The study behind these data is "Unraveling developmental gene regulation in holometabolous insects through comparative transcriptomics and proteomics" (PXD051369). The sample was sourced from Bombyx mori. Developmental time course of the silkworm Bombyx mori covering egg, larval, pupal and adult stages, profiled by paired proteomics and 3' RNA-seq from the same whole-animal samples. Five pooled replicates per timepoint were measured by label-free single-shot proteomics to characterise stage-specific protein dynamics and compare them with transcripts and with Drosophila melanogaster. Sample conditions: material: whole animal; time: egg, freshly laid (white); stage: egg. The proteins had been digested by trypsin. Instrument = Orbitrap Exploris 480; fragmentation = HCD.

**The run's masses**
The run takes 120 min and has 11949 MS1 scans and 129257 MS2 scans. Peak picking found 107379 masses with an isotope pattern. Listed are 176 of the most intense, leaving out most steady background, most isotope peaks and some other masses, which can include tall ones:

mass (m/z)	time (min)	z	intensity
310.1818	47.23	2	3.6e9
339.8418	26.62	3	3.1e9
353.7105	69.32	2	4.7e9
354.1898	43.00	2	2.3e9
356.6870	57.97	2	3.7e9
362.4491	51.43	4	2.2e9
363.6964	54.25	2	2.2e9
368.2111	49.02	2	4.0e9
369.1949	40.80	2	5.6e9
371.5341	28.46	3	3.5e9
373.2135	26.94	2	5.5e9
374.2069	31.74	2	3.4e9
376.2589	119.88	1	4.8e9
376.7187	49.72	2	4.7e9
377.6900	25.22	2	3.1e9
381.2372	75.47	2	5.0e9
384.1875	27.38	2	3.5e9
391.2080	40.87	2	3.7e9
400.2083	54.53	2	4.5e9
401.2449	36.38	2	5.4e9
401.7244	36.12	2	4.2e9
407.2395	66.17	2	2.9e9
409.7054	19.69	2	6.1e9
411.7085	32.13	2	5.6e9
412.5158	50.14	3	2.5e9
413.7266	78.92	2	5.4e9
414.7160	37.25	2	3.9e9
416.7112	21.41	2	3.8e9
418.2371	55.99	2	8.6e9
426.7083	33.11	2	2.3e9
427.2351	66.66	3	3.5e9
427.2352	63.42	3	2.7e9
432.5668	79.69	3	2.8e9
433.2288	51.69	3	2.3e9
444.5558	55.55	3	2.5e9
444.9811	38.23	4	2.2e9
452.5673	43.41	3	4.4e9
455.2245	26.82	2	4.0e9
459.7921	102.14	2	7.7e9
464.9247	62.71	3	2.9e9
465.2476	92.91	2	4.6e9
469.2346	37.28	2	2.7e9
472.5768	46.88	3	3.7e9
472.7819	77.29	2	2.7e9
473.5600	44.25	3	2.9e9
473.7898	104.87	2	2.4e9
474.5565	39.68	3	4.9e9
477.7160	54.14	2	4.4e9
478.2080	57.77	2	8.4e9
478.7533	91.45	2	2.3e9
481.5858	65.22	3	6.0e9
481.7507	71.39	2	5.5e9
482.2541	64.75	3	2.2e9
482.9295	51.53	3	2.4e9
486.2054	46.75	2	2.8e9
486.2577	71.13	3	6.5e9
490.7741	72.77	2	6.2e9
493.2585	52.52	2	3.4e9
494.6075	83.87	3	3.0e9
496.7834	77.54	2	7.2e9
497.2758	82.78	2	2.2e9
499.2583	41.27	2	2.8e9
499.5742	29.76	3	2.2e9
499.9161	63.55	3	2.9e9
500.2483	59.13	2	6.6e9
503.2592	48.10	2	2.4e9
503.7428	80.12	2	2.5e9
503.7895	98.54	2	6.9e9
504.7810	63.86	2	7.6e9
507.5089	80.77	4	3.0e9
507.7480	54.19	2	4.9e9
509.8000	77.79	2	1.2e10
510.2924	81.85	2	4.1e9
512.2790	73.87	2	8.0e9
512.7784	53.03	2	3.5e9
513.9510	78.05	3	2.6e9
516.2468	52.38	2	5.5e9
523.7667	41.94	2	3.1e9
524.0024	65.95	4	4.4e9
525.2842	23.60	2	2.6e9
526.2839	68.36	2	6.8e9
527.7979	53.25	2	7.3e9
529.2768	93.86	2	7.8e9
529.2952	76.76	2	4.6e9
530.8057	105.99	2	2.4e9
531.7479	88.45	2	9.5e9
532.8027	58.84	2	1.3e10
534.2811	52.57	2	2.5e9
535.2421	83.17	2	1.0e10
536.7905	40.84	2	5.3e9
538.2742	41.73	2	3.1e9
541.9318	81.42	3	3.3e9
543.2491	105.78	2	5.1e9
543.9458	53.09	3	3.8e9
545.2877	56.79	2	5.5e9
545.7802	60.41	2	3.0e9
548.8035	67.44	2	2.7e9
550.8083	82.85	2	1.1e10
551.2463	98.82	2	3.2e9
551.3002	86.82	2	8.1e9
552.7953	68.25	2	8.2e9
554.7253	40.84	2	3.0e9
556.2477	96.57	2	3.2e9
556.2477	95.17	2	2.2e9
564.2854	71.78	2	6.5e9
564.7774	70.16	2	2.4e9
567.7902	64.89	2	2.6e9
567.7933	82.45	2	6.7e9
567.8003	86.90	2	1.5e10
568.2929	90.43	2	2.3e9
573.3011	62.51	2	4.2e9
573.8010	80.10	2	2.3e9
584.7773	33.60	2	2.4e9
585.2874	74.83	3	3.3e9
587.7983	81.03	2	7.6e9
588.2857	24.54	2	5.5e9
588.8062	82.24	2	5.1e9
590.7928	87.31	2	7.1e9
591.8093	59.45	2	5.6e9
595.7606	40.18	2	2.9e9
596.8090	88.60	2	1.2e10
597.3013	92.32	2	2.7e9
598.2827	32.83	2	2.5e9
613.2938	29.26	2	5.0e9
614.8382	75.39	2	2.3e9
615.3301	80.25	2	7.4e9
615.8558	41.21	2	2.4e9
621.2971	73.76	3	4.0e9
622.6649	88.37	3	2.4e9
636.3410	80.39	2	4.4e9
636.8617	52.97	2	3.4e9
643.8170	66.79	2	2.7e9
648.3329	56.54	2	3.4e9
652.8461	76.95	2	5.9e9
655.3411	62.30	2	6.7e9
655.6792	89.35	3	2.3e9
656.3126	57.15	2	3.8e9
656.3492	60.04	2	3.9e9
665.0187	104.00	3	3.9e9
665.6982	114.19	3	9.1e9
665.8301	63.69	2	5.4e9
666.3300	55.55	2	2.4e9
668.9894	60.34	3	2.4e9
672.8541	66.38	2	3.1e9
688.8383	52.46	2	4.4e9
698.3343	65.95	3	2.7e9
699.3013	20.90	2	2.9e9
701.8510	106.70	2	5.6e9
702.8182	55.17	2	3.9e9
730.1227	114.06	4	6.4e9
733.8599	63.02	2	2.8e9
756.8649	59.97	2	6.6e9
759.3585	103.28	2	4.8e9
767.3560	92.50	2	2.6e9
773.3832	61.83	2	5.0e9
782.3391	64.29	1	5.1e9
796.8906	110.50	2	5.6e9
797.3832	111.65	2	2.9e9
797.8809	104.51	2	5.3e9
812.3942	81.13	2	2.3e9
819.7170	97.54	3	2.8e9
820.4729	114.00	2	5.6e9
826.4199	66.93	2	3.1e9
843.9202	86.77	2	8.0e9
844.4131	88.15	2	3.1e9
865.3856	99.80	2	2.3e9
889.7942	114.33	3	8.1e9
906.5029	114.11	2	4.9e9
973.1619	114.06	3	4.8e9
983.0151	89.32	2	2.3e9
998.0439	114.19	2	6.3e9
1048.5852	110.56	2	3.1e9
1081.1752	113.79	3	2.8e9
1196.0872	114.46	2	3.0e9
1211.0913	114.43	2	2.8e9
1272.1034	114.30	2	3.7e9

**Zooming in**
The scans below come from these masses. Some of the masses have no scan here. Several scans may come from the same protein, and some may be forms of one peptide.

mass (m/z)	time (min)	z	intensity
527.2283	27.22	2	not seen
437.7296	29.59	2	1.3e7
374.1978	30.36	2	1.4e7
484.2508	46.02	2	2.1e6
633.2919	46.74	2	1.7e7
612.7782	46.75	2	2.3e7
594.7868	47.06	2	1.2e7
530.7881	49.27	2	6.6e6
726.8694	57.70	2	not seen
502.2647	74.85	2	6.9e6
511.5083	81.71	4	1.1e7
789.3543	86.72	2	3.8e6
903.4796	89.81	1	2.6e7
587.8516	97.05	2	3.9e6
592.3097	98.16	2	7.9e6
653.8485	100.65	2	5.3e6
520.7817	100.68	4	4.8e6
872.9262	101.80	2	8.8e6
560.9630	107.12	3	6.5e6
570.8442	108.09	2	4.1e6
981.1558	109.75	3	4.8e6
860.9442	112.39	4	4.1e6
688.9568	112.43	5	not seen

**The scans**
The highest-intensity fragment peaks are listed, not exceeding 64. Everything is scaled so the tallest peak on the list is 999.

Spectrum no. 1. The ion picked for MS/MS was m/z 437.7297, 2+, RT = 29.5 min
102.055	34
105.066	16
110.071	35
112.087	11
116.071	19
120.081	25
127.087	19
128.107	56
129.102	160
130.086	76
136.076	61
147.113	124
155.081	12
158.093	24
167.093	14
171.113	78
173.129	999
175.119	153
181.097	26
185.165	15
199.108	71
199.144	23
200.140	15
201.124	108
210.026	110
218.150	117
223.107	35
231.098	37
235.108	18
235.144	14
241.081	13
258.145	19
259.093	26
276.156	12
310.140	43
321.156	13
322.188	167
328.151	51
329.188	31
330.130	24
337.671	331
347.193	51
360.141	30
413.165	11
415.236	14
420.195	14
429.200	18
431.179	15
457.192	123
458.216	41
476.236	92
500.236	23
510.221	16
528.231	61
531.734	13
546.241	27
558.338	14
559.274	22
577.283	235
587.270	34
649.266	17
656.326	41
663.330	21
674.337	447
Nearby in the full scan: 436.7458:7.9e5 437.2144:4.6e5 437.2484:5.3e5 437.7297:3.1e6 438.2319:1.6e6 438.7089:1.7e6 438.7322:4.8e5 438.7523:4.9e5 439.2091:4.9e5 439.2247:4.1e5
Annotation: a2 (173.129), y6 (674.337), y6++ (337.671), y5 (577.283), y1-H2O (129.102), y1 (147.113), internal-PTEE (457.192), y2 (218.150), b2 (201.124), y4 (476.236), internal-PT-CO (171.113), y1-NH3 (130.086), internal-PT (199.108), internal-PTEEA (528.231), internal-PTE (328.151), y3 (347.193), internal-PTE-H2O (310.140), y6-H2O (656.326), internal-TE (231.098), immonium E (102.055), internal-TEE (360.141), internal-EE (259.093), internal-PT-H2O (181.097), internal-EEA (330.130), y5-H2O (559.274), y2-H2O (200.140), internal-TEEA (431.179), internal-EE-H2O (241.081)
Proposed peptide: SIPTEEAK, confident
From: Ras-related GTP-binding protein Rab11 (Q19KB8)

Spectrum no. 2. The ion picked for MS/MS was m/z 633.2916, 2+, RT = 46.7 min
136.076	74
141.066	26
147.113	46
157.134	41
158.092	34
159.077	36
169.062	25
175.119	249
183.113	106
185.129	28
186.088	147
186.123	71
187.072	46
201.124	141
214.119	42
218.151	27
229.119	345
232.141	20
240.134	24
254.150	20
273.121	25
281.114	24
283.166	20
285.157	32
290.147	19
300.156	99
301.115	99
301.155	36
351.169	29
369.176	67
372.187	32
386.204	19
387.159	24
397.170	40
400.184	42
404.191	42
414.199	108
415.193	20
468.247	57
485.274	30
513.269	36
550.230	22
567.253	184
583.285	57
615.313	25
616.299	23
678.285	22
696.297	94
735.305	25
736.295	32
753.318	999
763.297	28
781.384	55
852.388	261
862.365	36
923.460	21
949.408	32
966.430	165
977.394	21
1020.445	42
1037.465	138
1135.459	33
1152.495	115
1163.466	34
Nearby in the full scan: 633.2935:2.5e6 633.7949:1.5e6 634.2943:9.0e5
Annotation: y6 (753.318), b2 (229.119), y7 (852.388), y1 (175.119), y4 (567.253), y8 (966.430), internal-AN (186.088), a2 (201.124), y9 (1037.465), y10 (1152.495), b4 (414.199), b3 (300.156), internal-DAN (301.115), y5 (696.297), immonium Y (136.076), internal-NV-CO (186.123), internal-DA (187.072), y3 (404.191), y9-NH3 (1020.445), internal-NV (214.119), internal-DANV (400.184), b4-NH3 (397.170), b5 (513.269), internal-DA-CO (159.077), y1-NH3 (158.092), y10-NH3 (1135.459), y6-NH3 (736.295), y8-NH3 (949.408), internal-ANV (285.157), a5 (485.274), y2-NH3 (273.121), y6-H2O (735.305), y3-NH3 (387.159), y4-NH3 (550.230), y5-H2O (678.285), y2 (290.147), a4 (386.204)
Proposed peptide: LDANVGEYNDR, confident
From: 30K protein 14 (119628327, H9B447)

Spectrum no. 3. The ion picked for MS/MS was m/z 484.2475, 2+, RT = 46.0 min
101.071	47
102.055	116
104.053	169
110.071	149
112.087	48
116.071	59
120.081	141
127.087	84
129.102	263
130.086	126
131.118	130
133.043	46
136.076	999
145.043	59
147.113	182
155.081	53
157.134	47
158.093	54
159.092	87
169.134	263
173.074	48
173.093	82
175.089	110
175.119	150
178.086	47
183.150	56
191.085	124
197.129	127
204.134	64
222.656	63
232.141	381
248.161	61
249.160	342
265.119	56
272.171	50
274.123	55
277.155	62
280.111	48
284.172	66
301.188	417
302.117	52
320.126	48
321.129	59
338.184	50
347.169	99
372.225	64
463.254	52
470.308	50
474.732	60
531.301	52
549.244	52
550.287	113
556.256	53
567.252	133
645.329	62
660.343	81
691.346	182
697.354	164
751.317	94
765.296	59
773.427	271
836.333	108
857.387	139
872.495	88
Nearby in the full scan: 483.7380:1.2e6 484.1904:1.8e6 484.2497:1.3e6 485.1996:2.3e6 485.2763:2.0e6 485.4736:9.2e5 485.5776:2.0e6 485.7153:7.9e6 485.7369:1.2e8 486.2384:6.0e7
Annotation: immonium Y (136.076), y3 (301.188), a2 (249.160), y1-H2O (129.102), y7 (691.346), y1 (147.113), immonium M (104.053), y1-NH3 (130.086), y4 (372.225), y2 (204.134), b2 (277.155), internal-STM-H2O (302.117), internal-STM (320.126)
Proposed peptide: YLSTMAPGK, confident
From: cGMP-dependent protein kinase (Q8ST45)

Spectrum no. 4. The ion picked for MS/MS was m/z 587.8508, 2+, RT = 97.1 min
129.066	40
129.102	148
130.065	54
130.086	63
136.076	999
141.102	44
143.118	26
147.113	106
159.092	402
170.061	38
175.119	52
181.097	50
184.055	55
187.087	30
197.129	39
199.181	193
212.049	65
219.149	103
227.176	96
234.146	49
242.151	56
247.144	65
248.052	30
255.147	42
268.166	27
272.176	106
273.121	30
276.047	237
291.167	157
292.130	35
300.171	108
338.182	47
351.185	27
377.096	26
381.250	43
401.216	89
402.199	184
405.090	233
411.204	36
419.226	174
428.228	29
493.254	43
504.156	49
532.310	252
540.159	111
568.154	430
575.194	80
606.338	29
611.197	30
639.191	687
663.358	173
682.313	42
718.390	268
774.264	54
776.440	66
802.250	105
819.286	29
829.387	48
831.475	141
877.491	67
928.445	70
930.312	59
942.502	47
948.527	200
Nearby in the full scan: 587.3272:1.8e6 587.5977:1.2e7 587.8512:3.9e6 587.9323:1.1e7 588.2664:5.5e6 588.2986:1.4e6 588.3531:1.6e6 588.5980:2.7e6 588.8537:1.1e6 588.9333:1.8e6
Annotation: y10 (948.527), a2 (199.181), y7 (663.358), b2 (227.176), y9 (877.491), y8 (776.440), y1 (175.119), b4-H2O (381.250), y5 (493.254), y6 (606.338)
Proposed peptide: IIATLGIGGFGR, probable
From: cGMP-dependent protein kinase (Q8ST45)

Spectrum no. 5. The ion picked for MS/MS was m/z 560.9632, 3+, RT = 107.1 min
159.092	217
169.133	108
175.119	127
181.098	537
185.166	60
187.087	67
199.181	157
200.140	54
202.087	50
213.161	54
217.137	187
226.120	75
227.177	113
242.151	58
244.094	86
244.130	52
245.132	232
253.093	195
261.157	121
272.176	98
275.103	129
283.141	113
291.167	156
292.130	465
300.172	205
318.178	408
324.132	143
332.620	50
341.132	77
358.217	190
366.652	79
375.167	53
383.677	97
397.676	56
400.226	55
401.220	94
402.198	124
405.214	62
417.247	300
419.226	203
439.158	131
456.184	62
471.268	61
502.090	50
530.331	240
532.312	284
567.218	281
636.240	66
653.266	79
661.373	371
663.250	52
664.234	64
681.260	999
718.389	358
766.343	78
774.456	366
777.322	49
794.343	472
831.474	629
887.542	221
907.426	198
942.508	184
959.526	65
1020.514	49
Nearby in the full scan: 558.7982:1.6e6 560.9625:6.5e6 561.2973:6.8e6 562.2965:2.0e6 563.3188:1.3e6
Annotation: b6 (681.260), b7 (794.343), y3 (318.178), y6 (661.373), y7 (774.456), y4 (417.247), b5 (567.218), y5 (530.331), internal-IM (245.132), y8 (887.542), b8 (907.426), b2 (253.093), internal-LIM (358.217), internal-IM-CO (217.137), internal-IL-CO (199.181), b3 (324.132), b4 (439.158), y2 (261.157), internal-IL (227.177), internal-MLVG (401.220), internal-DQ (244.094), a6 (653.266), b6++ (341.132), b6-NH3 (664.234), internal-LV-CO (185.166), b7++ (397.676), internal-LV (213.161), y2-NH3 (244.130), b6-H2O (663.250), b6-NH3++ (332.620), b7-NH3 (777.322), b9 (1020.514)
Proposed peptide: DHADQNILIMLVGNK, confident
From: Ras-related GTP-binding protein Rab11 (Q19KB8)

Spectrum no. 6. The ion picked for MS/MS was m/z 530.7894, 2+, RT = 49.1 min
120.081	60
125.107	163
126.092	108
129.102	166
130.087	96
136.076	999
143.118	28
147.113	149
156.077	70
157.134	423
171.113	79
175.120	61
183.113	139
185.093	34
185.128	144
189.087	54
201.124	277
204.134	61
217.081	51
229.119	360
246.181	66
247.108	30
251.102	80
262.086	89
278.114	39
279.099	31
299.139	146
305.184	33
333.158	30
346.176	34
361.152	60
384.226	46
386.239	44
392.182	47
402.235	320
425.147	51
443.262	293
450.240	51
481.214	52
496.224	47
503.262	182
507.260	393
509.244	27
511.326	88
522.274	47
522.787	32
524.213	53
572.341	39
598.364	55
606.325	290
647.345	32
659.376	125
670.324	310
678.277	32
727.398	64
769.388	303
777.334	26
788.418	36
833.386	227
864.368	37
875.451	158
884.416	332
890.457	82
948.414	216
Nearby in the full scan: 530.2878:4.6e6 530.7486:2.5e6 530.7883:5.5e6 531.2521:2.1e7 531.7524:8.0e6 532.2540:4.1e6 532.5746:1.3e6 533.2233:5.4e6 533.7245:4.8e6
Annotation: a2 (157.134), y4 (402.235), y1-H2O (129.102), y9 (875.451), y1 (147.113), b2 (185.128), y7 (659.376), y1-NH3 (130.087), y2 (204.134), y4-H2O (384.226), y6 (572.341), y8 (788.418), y3 (305.184)
Proposed peptide: ALSESGLPTGK as its M+1 isotope, confident
From: 1-phosphatidylinositol 4,5-bisphosphate phosphodiesterase (PLCb1, D2XZ01)

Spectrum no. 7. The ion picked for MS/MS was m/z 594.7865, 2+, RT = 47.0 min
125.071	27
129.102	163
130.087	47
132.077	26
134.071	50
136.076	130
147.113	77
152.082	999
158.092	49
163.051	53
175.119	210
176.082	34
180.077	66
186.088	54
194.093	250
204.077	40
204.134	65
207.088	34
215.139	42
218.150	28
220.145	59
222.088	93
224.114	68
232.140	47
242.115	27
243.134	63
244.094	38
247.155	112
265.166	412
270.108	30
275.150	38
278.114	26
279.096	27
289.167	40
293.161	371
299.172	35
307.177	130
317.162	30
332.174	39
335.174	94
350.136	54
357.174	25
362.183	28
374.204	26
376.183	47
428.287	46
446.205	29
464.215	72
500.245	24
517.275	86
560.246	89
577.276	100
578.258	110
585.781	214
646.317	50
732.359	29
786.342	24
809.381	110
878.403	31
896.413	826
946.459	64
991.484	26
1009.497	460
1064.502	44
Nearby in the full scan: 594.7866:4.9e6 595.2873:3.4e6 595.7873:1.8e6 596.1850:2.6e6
Annotation: a1 (152.082), y7 (896.413), y8 (1009.497), a2 (265.166), b2 (293.161), prec-H2O++ (585.781), y1 (175.119), immonium Y (136.076), y6 (809.381), y4 (517.275), b1 (180.077), y5 (646.317), y1-NH3 (158.092), internal-EN (244.094), b2-H2O (275.150), y7-H2O (878.403), b3-H2O (362.183), y8-H2O (991.484), y4-NH3 (500.245), b6 (786.342)
Proposed peptide: (+42.01)-HLSYENVER, possible
From: Ras-related GTP-binding protein Rab11 (Q19KB8), if the peptide is right

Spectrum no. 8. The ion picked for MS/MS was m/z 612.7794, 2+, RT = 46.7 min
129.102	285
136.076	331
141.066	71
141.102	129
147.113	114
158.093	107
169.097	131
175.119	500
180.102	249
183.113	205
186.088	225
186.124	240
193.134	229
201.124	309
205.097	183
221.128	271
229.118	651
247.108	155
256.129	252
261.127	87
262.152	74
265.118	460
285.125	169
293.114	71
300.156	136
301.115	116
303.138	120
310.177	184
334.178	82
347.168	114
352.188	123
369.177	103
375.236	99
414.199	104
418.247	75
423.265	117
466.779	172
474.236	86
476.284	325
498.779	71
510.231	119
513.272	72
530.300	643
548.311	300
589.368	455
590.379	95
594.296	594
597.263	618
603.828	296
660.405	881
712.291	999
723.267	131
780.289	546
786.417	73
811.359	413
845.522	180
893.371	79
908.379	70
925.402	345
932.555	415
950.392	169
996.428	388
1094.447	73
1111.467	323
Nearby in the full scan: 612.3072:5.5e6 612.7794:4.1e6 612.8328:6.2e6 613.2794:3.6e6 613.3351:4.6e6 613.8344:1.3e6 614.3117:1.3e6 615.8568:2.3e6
Annotation: y6 (712.291), b2 (229.118), y5 (597.263), y1 (175.119), y7 (811.359), y8 (925.402), immonium Y (136.076), y10 (1111.467), a2 (201.124), b3 (300.156), y4 (510.231), internal-DAN (301.115), y3 (347.168), y1-NH3 (158.093), b4 (414.199), y10-NH3 (1094.447), b5 (513.272), y8-NH3 (908.379)
Proposed peptide: LDANVDSYGDR, confident
From: 30K protein 14 (119628327, H9B447)
Another precursor seems to contribute: FGAGLGGC(+57.02)GC(+57.02)GGR/2 at m/z 613.26, with b2 (205.097), y7 (723.267), y8 (780.289), y9 (893.371), y10 (950.392)

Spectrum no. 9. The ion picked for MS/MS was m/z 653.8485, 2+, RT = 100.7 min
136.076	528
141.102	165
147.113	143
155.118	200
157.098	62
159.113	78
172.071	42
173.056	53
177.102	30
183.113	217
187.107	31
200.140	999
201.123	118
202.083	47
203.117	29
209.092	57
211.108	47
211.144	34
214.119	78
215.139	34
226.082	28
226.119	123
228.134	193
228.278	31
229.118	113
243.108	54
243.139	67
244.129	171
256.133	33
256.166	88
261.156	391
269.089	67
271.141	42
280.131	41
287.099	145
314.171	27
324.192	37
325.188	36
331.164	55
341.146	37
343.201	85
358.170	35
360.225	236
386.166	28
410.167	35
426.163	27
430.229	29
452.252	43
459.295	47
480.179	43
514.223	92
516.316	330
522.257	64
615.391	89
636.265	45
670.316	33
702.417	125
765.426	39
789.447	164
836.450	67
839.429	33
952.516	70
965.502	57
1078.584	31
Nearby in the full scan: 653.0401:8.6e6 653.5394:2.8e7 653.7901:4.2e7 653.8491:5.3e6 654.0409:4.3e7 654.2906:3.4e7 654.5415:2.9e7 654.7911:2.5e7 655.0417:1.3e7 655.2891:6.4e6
Annotation: y1 (147.113), a2 (201.123), b2 (229.118), y8 (836.450), y9 (965.502), b2-H2O (211.108), y4 (452.252), y7 (765.426), b3-H2O (324.192), y10 (1078.584)
Proposed peptide: EVLEAIAESAFK, probable
From: 1-phosphatidylinositol 4,5-bisphosphate phosphodiesterase (PLCb1, D2XZ01)

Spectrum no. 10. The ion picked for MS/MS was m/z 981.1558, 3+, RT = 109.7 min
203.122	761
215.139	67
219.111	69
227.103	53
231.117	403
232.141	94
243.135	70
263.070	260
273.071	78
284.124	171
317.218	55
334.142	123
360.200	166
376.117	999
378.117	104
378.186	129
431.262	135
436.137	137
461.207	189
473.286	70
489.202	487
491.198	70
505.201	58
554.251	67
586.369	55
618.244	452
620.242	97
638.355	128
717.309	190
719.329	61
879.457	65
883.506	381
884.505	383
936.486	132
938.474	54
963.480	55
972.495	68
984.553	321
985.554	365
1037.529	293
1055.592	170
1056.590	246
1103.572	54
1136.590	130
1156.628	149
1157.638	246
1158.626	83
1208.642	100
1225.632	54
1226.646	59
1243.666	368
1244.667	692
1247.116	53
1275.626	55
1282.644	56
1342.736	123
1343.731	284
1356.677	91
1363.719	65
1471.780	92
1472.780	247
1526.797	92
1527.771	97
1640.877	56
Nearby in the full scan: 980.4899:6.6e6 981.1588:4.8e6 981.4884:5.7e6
Annotation: a2 (203.122), b2 (231.117), y10 (1037.529), y4 (431.262), y9 (936.486), y11 (1136.590), b3 (378.186), internal-FAD (334.142), y14 (1527.771), y8 (879.457), y24++ (1282.644), y15 (1640.877), y3 (317.218), y20++ (1103.572), y23++ (1247.116)
Proposed peptide: MVFADATSINNHLYDLVTGGDYINAVK, probable
From: 30K protein 14 (119628327, H9B447)

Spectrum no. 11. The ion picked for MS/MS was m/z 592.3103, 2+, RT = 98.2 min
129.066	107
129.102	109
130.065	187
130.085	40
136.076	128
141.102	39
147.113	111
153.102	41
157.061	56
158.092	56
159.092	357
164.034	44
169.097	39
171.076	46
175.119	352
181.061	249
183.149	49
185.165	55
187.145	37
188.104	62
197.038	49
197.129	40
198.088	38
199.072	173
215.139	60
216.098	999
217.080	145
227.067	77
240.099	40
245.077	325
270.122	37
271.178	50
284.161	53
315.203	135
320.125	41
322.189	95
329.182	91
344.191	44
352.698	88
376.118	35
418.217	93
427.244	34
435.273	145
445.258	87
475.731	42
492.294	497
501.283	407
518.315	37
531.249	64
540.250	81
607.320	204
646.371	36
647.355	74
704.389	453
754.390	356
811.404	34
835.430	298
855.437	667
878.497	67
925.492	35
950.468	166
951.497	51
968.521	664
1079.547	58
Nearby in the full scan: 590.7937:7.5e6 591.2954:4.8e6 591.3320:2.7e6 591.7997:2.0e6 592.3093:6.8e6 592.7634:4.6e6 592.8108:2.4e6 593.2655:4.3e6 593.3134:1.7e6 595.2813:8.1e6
Annotation: b2 (216.098), y7 (855.437), y8 (968.521), y4 (492.294), y6 (754.390), y1 (175.119), y5 (607.320), b2-NH3 (199.072), y3 (435.273), b3 (329.182), a2 (188.104), internal-LT (215.139), y9-NH3 (1079.547), y1-NH3 (158.092), y8-NH3 (951.497), y2-NH3 (271.178), internal-FDG (320.125), internal-LT-H2O (197.129), b2-H2O (198.088), internal-LT-CO (187.145)
Proposed peptide: SQLTFDGFLR, confident
From: 1-phosphatidylinositol 4,5-bisphosphate phosphodiesterase (PLCb1, D2XZ01)

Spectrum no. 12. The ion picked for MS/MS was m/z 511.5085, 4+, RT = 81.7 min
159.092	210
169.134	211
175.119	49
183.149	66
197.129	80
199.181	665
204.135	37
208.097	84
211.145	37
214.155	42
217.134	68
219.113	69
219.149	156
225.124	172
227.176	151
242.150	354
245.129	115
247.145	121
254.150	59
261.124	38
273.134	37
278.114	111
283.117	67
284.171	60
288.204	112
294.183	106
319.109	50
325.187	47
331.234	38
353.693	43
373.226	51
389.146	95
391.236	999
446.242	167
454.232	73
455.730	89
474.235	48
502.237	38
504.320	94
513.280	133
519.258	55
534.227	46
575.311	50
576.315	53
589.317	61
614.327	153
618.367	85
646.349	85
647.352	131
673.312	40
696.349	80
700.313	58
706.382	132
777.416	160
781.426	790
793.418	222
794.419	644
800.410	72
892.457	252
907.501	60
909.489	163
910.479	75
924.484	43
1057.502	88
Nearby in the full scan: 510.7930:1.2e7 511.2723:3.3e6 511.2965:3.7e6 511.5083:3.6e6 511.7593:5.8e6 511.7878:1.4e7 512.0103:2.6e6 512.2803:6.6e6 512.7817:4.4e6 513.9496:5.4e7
Annotation: -
Proposed peptide: no confident match

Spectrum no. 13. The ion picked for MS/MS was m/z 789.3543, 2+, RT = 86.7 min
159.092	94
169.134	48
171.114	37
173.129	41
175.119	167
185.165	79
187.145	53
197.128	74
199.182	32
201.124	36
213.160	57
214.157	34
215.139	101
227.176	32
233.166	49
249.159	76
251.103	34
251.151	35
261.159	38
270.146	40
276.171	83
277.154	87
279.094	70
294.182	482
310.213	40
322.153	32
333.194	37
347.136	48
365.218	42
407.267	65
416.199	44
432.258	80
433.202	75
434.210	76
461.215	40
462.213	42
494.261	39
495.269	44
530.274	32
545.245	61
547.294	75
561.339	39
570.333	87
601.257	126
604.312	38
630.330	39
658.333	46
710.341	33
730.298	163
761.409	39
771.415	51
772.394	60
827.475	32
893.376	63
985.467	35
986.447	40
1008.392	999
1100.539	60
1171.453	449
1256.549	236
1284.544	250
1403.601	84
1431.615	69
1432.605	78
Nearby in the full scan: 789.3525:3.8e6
Annotation: b8 (1008.392), y2 (294.182), b9 (1171.453), b10 (1284.544), a10 (1256.549), b6 (730.298), b5 (601.257), y2-NH3 (277.154), y4 (570.333), y2-H2O (276.171), b11 (1431.615), y3 (407.267), b7 (893.376), internal-LF-CO (233.166), y6-NH3++ (416.199), internal-LF (261.159)
Proposed peptide: (+42.01)-GTREDEYDYLFK, probable
From: Ras-related GTP-binding protein Rab11 (Q19KB8)

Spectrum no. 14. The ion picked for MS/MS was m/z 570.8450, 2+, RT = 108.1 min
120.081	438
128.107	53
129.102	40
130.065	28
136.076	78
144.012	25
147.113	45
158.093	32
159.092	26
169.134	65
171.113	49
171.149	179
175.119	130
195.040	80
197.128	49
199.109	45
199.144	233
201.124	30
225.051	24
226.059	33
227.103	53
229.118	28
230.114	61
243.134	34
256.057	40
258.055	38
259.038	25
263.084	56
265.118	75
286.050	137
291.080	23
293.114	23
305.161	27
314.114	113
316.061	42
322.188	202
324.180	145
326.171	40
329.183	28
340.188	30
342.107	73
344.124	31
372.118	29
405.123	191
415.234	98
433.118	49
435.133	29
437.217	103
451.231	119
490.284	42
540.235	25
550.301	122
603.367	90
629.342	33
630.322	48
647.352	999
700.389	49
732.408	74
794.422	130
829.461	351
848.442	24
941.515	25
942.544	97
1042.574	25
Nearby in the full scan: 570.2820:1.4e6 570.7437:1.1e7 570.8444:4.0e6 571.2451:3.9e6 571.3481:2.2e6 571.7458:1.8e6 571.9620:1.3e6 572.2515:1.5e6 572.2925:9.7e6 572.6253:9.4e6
Annotation: y7 (829.461), b2 (199.144), a2 (171.149), y1 (175.119), y7++ (415.234), y8 (942.544), y5 (603.367), y6 (732.408), y4 (490.284), y1-NH3 (158.093), internal-LPE (340.188)
Proposed peptide: VVLPELAMLR, confident
From: 1-phosphatidylinositol 4,5-bisphosphate phosphodiesterase (PLCb1, D2XZ01)

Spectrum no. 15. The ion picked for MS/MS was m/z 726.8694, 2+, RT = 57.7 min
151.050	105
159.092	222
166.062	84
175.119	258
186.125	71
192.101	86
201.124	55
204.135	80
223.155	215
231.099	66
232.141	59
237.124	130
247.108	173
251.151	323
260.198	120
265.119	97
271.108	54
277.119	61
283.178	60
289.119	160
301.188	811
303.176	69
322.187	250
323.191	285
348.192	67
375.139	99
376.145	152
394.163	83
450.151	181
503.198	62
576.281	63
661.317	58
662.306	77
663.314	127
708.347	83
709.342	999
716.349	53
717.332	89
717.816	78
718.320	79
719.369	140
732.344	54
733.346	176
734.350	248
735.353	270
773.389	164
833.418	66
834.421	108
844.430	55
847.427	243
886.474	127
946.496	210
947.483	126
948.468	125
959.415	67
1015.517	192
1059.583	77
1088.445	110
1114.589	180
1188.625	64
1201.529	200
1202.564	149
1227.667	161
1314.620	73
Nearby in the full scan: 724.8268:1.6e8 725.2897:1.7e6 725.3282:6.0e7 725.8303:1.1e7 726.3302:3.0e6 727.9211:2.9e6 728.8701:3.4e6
Annotation: y1 (175.119), y7 (847.427), y8 (946.496), b2-H2O (247.108), y6 (719.369), a2 (237.124), b2 (265.119), b3 (394.163), y9 (1059.583), y2 (303.176), y10 (1188.625)
Proposed peptide: YTELVQSEVTQR, confident
From: Cleavage and polyadenylation specificity factor 73 (A0A8R2R0F2)

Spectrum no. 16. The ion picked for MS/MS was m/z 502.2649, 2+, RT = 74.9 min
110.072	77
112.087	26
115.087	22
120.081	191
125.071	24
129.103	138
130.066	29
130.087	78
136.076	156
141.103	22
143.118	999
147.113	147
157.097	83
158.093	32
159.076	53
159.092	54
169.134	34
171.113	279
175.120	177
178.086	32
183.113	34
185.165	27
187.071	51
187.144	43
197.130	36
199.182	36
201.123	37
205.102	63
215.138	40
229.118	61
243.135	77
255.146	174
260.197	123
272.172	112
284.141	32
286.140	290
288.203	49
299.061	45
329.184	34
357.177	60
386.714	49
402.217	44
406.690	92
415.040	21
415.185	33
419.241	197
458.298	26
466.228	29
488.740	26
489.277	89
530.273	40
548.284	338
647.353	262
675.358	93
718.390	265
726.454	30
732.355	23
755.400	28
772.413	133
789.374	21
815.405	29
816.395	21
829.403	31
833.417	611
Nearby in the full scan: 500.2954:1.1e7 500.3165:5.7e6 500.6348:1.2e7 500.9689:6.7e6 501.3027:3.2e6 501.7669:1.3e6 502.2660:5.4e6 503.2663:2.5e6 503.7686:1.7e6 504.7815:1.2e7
Annotation: a2 (143.118), y7 (833.417), y4 (548.284), b3 (286.140), b2 (171.113), y6 (718.390), y5 (647.353), y3 (419.241), immonium F (120.081), y1 (175.120), y2-NH3 (255.146), y2 (272.172), internal-ID (229.118), b4 (357.177), internal-DA-CO (159.076), internal-DA (187.071), y3-NH3 (402.217), y4-H2O (530.273), internal-ID-CO (201.123), a4 (329.184), internal-DAVE (415.185), y1-NH3 (158.093), b8 (829.403), y7-H2O (815.405), immonium R-NH3 (112.087), b7 (732.355), y7-NH3 (816.395)
Proposed peptide: GIDAVEFPR, confident
From: cGMP-dependent protein kinase (Q8ST45)

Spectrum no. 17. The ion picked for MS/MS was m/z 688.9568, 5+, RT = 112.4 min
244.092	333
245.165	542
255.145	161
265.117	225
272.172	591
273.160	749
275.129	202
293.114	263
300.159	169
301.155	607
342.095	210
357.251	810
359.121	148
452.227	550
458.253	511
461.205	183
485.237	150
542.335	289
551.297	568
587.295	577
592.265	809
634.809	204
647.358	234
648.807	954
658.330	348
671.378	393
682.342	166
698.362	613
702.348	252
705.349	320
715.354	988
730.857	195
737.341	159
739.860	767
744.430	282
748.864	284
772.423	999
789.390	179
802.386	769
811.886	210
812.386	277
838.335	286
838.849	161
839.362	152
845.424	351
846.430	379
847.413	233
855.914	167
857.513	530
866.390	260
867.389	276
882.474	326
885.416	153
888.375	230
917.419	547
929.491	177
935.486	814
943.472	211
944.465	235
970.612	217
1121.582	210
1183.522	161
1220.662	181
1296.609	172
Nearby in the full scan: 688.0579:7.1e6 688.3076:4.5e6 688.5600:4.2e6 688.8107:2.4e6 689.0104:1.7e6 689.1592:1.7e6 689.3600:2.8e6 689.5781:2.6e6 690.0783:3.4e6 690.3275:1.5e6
Annotation: a2 (272.172), y7 (857.513), y9++ (542.335), y6 (744.430), b13++ M+1 (812.386), y8 (970.612), b13++ (811.886), b14++ (885.416)
Proposed peptide: LWHEGHKDIVEDYFPSEFQLILDQQIIK, possible
From: 30K protein 14 (119628327, H9B447), if the peptide is right
Another precursor seems to contribute: AEVYSHVHMELISVDQDSGAEWPR/4 at m/z 689.58, with b3 (300.159), y3 (458.253), y4 (587.295), y5 (658.330), y6 (715.354), y7 (802.386), y8 (917.419), b10 (1183.522), b11 (1296.609)

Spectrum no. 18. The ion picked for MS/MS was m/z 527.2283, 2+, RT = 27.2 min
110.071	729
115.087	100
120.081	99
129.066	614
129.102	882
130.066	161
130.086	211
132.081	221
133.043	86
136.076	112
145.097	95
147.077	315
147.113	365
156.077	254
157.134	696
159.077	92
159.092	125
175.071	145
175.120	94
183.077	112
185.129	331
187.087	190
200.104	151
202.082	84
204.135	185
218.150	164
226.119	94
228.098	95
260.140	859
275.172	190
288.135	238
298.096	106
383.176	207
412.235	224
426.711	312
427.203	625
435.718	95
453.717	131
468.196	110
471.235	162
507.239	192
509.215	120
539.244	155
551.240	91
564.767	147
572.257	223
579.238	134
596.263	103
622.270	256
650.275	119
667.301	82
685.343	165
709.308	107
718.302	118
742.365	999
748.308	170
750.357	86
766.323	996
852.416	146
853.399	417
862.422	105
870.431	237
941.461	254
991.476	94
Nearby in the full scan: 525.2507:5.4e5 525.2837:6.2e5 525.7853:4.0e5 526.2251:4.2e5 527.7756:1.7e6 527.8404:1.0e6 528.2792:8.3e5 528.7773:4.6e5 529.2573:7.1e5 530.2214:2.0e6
Annotation: y8 (766.323), y1-H2O (129.102), a2 (260.140), y1 (147.113), y6 (622.270), b2 (288.135), y1-NH3 (130.086), y5 (507.239), y8-H2O (748.308), immonium W (159.092), y9-NH3++ (468.196), y7 (709.308)
Proposed peptide: TWGSN(+0.98)GSSEK, confident
From: 30K protein 14 (119628327, H9B447)

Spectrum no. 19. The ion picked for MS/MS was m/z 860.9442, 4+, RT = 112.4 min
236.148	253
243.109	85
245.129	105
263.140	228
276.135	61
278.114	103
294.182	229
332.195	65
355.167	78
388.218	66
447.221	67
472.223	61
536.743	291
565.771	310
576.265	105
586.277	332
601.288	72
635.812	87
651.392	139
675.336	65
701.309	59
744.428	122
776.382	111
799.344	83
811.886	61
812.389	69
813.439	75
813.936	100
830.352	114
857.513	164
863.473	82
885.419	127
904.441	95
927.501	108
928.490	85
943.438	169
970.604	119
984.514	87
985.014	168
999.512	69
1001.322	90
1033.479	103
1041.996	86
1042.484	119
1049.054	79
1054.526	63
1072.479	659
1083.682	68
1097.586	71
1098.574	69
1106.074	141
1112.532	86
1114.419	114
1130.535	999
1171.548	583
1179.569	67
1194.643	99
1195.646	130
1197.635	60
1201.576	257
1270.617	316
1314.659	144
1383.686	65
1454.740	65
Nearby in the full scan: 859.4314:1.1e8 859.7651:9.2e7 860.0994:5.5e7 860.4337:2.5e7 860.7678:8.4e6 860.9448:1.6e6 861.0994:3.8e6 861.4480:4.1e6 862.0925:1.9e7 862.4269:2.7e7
Annotation: y7 (857.513), b14++ (885.419), y6 (744.428), y8 (970.604), b17-NH3++ (1033.479), y17++ (1049.054), b13++ M+1 (812.389), y9 (1083.682), b13++ (811.886)
Proposed peptide: LWHEGHKDIVEDYFPSEFQLILDQQIIK, probable
From: 30K protein 14 (119628327, H9B447)

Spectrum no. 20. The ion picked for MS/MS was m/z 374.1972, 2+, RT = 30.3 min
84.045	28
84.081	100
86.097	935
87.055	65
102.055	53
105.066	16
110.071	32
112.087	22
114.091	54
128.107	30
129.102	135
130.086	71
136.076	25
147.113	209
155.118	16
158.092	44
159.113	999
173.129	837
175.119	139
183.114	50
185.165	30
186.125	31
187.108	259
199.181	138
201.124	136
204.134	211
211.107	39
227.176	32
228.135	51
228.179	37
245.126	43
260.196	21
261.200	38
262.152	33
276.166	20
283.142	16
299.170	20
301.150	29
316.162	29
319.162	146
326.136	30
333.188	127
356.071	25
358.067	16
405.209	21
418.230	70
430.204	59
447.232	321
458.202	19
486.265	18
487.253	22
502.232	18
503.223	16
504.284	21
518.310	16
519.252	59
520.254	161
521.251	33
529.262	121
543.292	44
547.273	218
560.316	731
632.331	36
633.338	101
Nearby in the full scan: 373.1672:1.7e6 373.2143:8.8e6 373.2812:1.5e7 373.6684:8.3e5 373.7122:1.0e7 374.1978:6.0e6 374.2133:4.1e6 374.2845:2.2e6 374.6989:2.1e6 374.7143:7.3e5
Annotation: immonium L/I (86.097), a2 (173.129), y2-NH3 (187.108), y5 (547.273), y2 (204.134), y1 (147.113), y3 (319.162), b2 (201.124), y1-H2O (129.102), y5-H2O (529.262), immonium K-NH3 (84.081), y1-NH3 (130.086), y4 (418.230), immonium E (102.055), b2-H2O (183.114), y2-H2O (186.125), y3-H2O (301.150), immonium E-H2O (84.045)
Proposed peptide: SIEVDGK, confident
From: Ras-related GTP-binding protein Rab11 (Q19KB8)

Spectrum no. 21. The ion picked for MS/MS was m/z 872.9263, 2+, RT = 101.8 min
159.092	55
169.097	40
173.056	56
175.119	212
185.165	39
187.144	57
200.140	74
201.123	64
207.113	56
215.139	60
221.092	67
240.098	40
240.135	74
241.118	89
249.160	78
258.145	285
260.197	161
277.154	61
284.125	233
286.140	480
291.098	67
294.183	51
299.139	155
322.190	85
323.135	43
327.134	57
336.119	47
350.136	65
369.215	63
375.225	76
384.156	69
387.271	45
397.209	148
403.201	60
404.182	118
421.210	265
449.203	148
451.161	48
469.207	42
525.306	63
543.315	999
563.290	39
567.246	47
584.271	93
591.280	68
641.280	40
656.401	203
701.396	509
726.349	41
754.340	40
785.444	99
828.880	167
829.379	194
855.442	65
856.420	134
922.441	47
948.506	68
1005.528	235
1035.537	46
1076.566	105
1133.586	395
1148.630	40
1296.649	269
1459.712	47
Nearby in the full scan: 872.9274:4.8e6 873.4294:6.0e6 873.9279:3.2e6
Annotation: y5 (543.315), b3 (286.140), y11 (1133.586), a3 (258.145), y12 (1296.649), a4 (421.210), y9 (1005.528), internal-PAD (284.125), y6 (656.401), y2 (260.197), internal-YY-CO (299.139), internal-LPAD (397.209), b4 (449.203), y10 (1076.566), y7 (785.444), internal-LY-CO (249.160), y3 (375.225), internal-YYG (384.156), y8 (948.506), internal-YG (221.092), internal-GYE (350.136), y5-H2O (525.306), internal-LY (277.154), internal-YY (327.134), b2 (173.056), y13 (1459.712), internal-PA (169.097)
Proposed peptide: N(+0.98)GLYYGAGYELPADLK, confident
From: 30K protein 14 (119628327, H9B447)

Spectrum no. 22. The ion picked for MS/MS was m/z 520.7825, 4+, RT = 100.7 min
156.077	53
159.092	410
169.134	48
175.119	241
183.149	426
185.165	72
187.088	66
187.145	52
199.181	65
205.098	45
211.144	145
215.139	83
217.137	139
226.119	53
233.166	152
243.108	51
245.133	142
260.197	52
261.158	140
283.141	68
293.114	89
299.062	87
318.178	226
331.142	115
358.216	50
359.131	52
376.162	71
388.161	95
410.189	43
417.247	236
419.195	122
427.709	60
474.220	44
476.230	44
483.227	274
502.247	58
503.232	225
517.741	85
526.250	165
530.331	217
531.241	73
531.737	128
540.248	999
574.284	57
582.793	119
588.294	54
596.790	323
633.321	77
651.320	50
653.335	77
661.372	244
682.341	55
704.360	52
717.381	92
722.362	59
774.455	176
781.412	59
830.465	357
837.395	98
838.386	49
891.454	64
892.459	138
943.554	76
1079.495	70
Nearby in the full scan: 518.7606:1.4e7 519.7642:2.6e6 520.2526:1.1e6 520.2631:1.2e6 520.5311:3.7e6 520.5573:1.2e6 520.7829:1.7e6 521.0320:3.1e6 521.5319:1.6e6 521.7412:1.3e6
Annotation: b9++ (540.248), b10++ (596.790), b8++ (483.227), y6 (661.372), y4 (417.247), y3 (318.178), y5 (530.331), y7 (774.455), internal-IM (245.133), y2 (261.158), internal-IM-CO (217.137), b9-NH3++ (531.737), b7++ (419.195), b7 (837.395), a2 (215.139), b11++ (653.335), b9-H2O++ (531.241), b9 (1079.495), b6 (722.362), internal-QN (243.108), internal-LIM (358.216), b5 (651.320), b8-H2O++ (474.220), b7-H2O++ (410.189)
Proposed peptide: ELRDHADQNILIMLVGNK as its M+1 isotope, confident
From: Ras-related GTP-binding protein Rab11 (Q19KB8)

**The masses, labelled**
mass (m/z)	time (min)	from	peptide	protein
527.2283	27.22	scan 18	TWGSN(+0.98)GSSEK	30K protein 14 (H9B447)
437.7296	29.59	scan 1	SIPTEEAK	Ras-related GTP-binding protein Rab11 (Q19KB8)
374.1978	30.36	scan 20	SIEVDGK	Ras-related GTP-binding protein Rab11 (Q19KB8)
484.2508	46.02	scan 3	YLSTMAPGK	cGMP-dependent protein kinase (Q8ST45)
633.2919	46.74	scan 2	LDANVGEYNDR	30K protein 14 (H9B447)
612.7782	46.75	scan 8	LDANVDSYGDR	30K protein 14 (H9B447)
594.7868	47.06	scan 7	(+42.01)-HLSYENVER (uncertain)	Ras-related GTP-binding protein Rab11 (Q19KB8), if the peptide is right
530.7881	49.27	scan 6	ALSESGLPTGK as its M+1 isotope	PLCb1
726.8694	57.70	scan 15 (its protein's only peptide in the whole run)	YTELVQSEVTQR	Cleavage and polyadenylation specificity factor 73 (A0A8R2R0F2) (rests on one peptide)
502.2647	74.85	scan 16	GIDAVEFPR	cGMP-dependent protein kinase (Q8ST45)
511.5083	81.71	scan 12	unknown	-
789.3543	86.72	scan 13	(+42.01)-GTREDEYDYLFK	Ras-related GTP-binding protein Rab11 (Q19KB8)
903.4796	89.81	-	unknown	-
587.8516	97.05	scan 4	IIATLGIGGFGR	cGMP-dependent protein kinase (Q8ST45)
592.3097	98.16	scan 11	SQLTFDGFLR	PLCb1
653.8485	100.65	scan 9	EVLEAIAESAFK	PLCb1
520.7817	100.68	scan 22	ELRDHADQNILIMLVGNK as its M+1 isotope	Ras-related GTP-binding protein Rab11 (Q19KB8)
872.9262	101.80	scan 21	N(+0.98)GLYYGAGYELPADLK	30K protein 14 (H9B447)
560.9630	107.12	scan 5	DHADQNILIMLVGNK	Ras-related GTP-binding protein Rab11 (Q19KB8)
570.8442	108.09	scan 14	VVLPELAMLR	PLCb1
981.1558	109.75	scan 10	MVFADATSINNHLYDLVTGGDYINAVK	30K protein 14 (H9B447)
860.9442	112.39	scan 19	LWHEGHKDIVEDYFPSEFQLILDQQIIK	30K protein 14 (H9B447)
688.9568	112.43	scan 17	LWHEGHKDIVEDYFPSEFQLILDQQIIK (uncertain)	30K protein 14 (H9B447), if the peptide is right

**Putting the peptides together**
- Scans 1, 5, 13, 20 and 22: 5 peptides of Ras-related GTP-binding protein Rab11 (Q19KB8). These scans cover residues 2-13, 52-58, 108-125 and 133-140 of its 213 residues. Scan 7 may belong here too.
- Scans 2, 8, 10, 18, 19 and 21: 6 peptides of 30K protein 14 (119628327, H9B447). These scans cover residues 174-189, 198-224, 260-287, 299-309, 363-372 and 402-412 of its 436 residues. Scan 17 may belong here too.
- Scans 3, 4 and 16: 3 peptides of cGMP-dependent protein kinase (Q8ST45). These scans cover residues 230-238, 435-446 and 646-654 of its 744 residues.
- Scans 6, 9, 11 and 14: 4 peptides of 1-phosphatidylinositol 4,5-bisphosphate phosphodiesterase (PLCb1, D2XZ01). These scans cover residues 190-200, 289-298, 389-400 and 745-754 of its 1113 residues.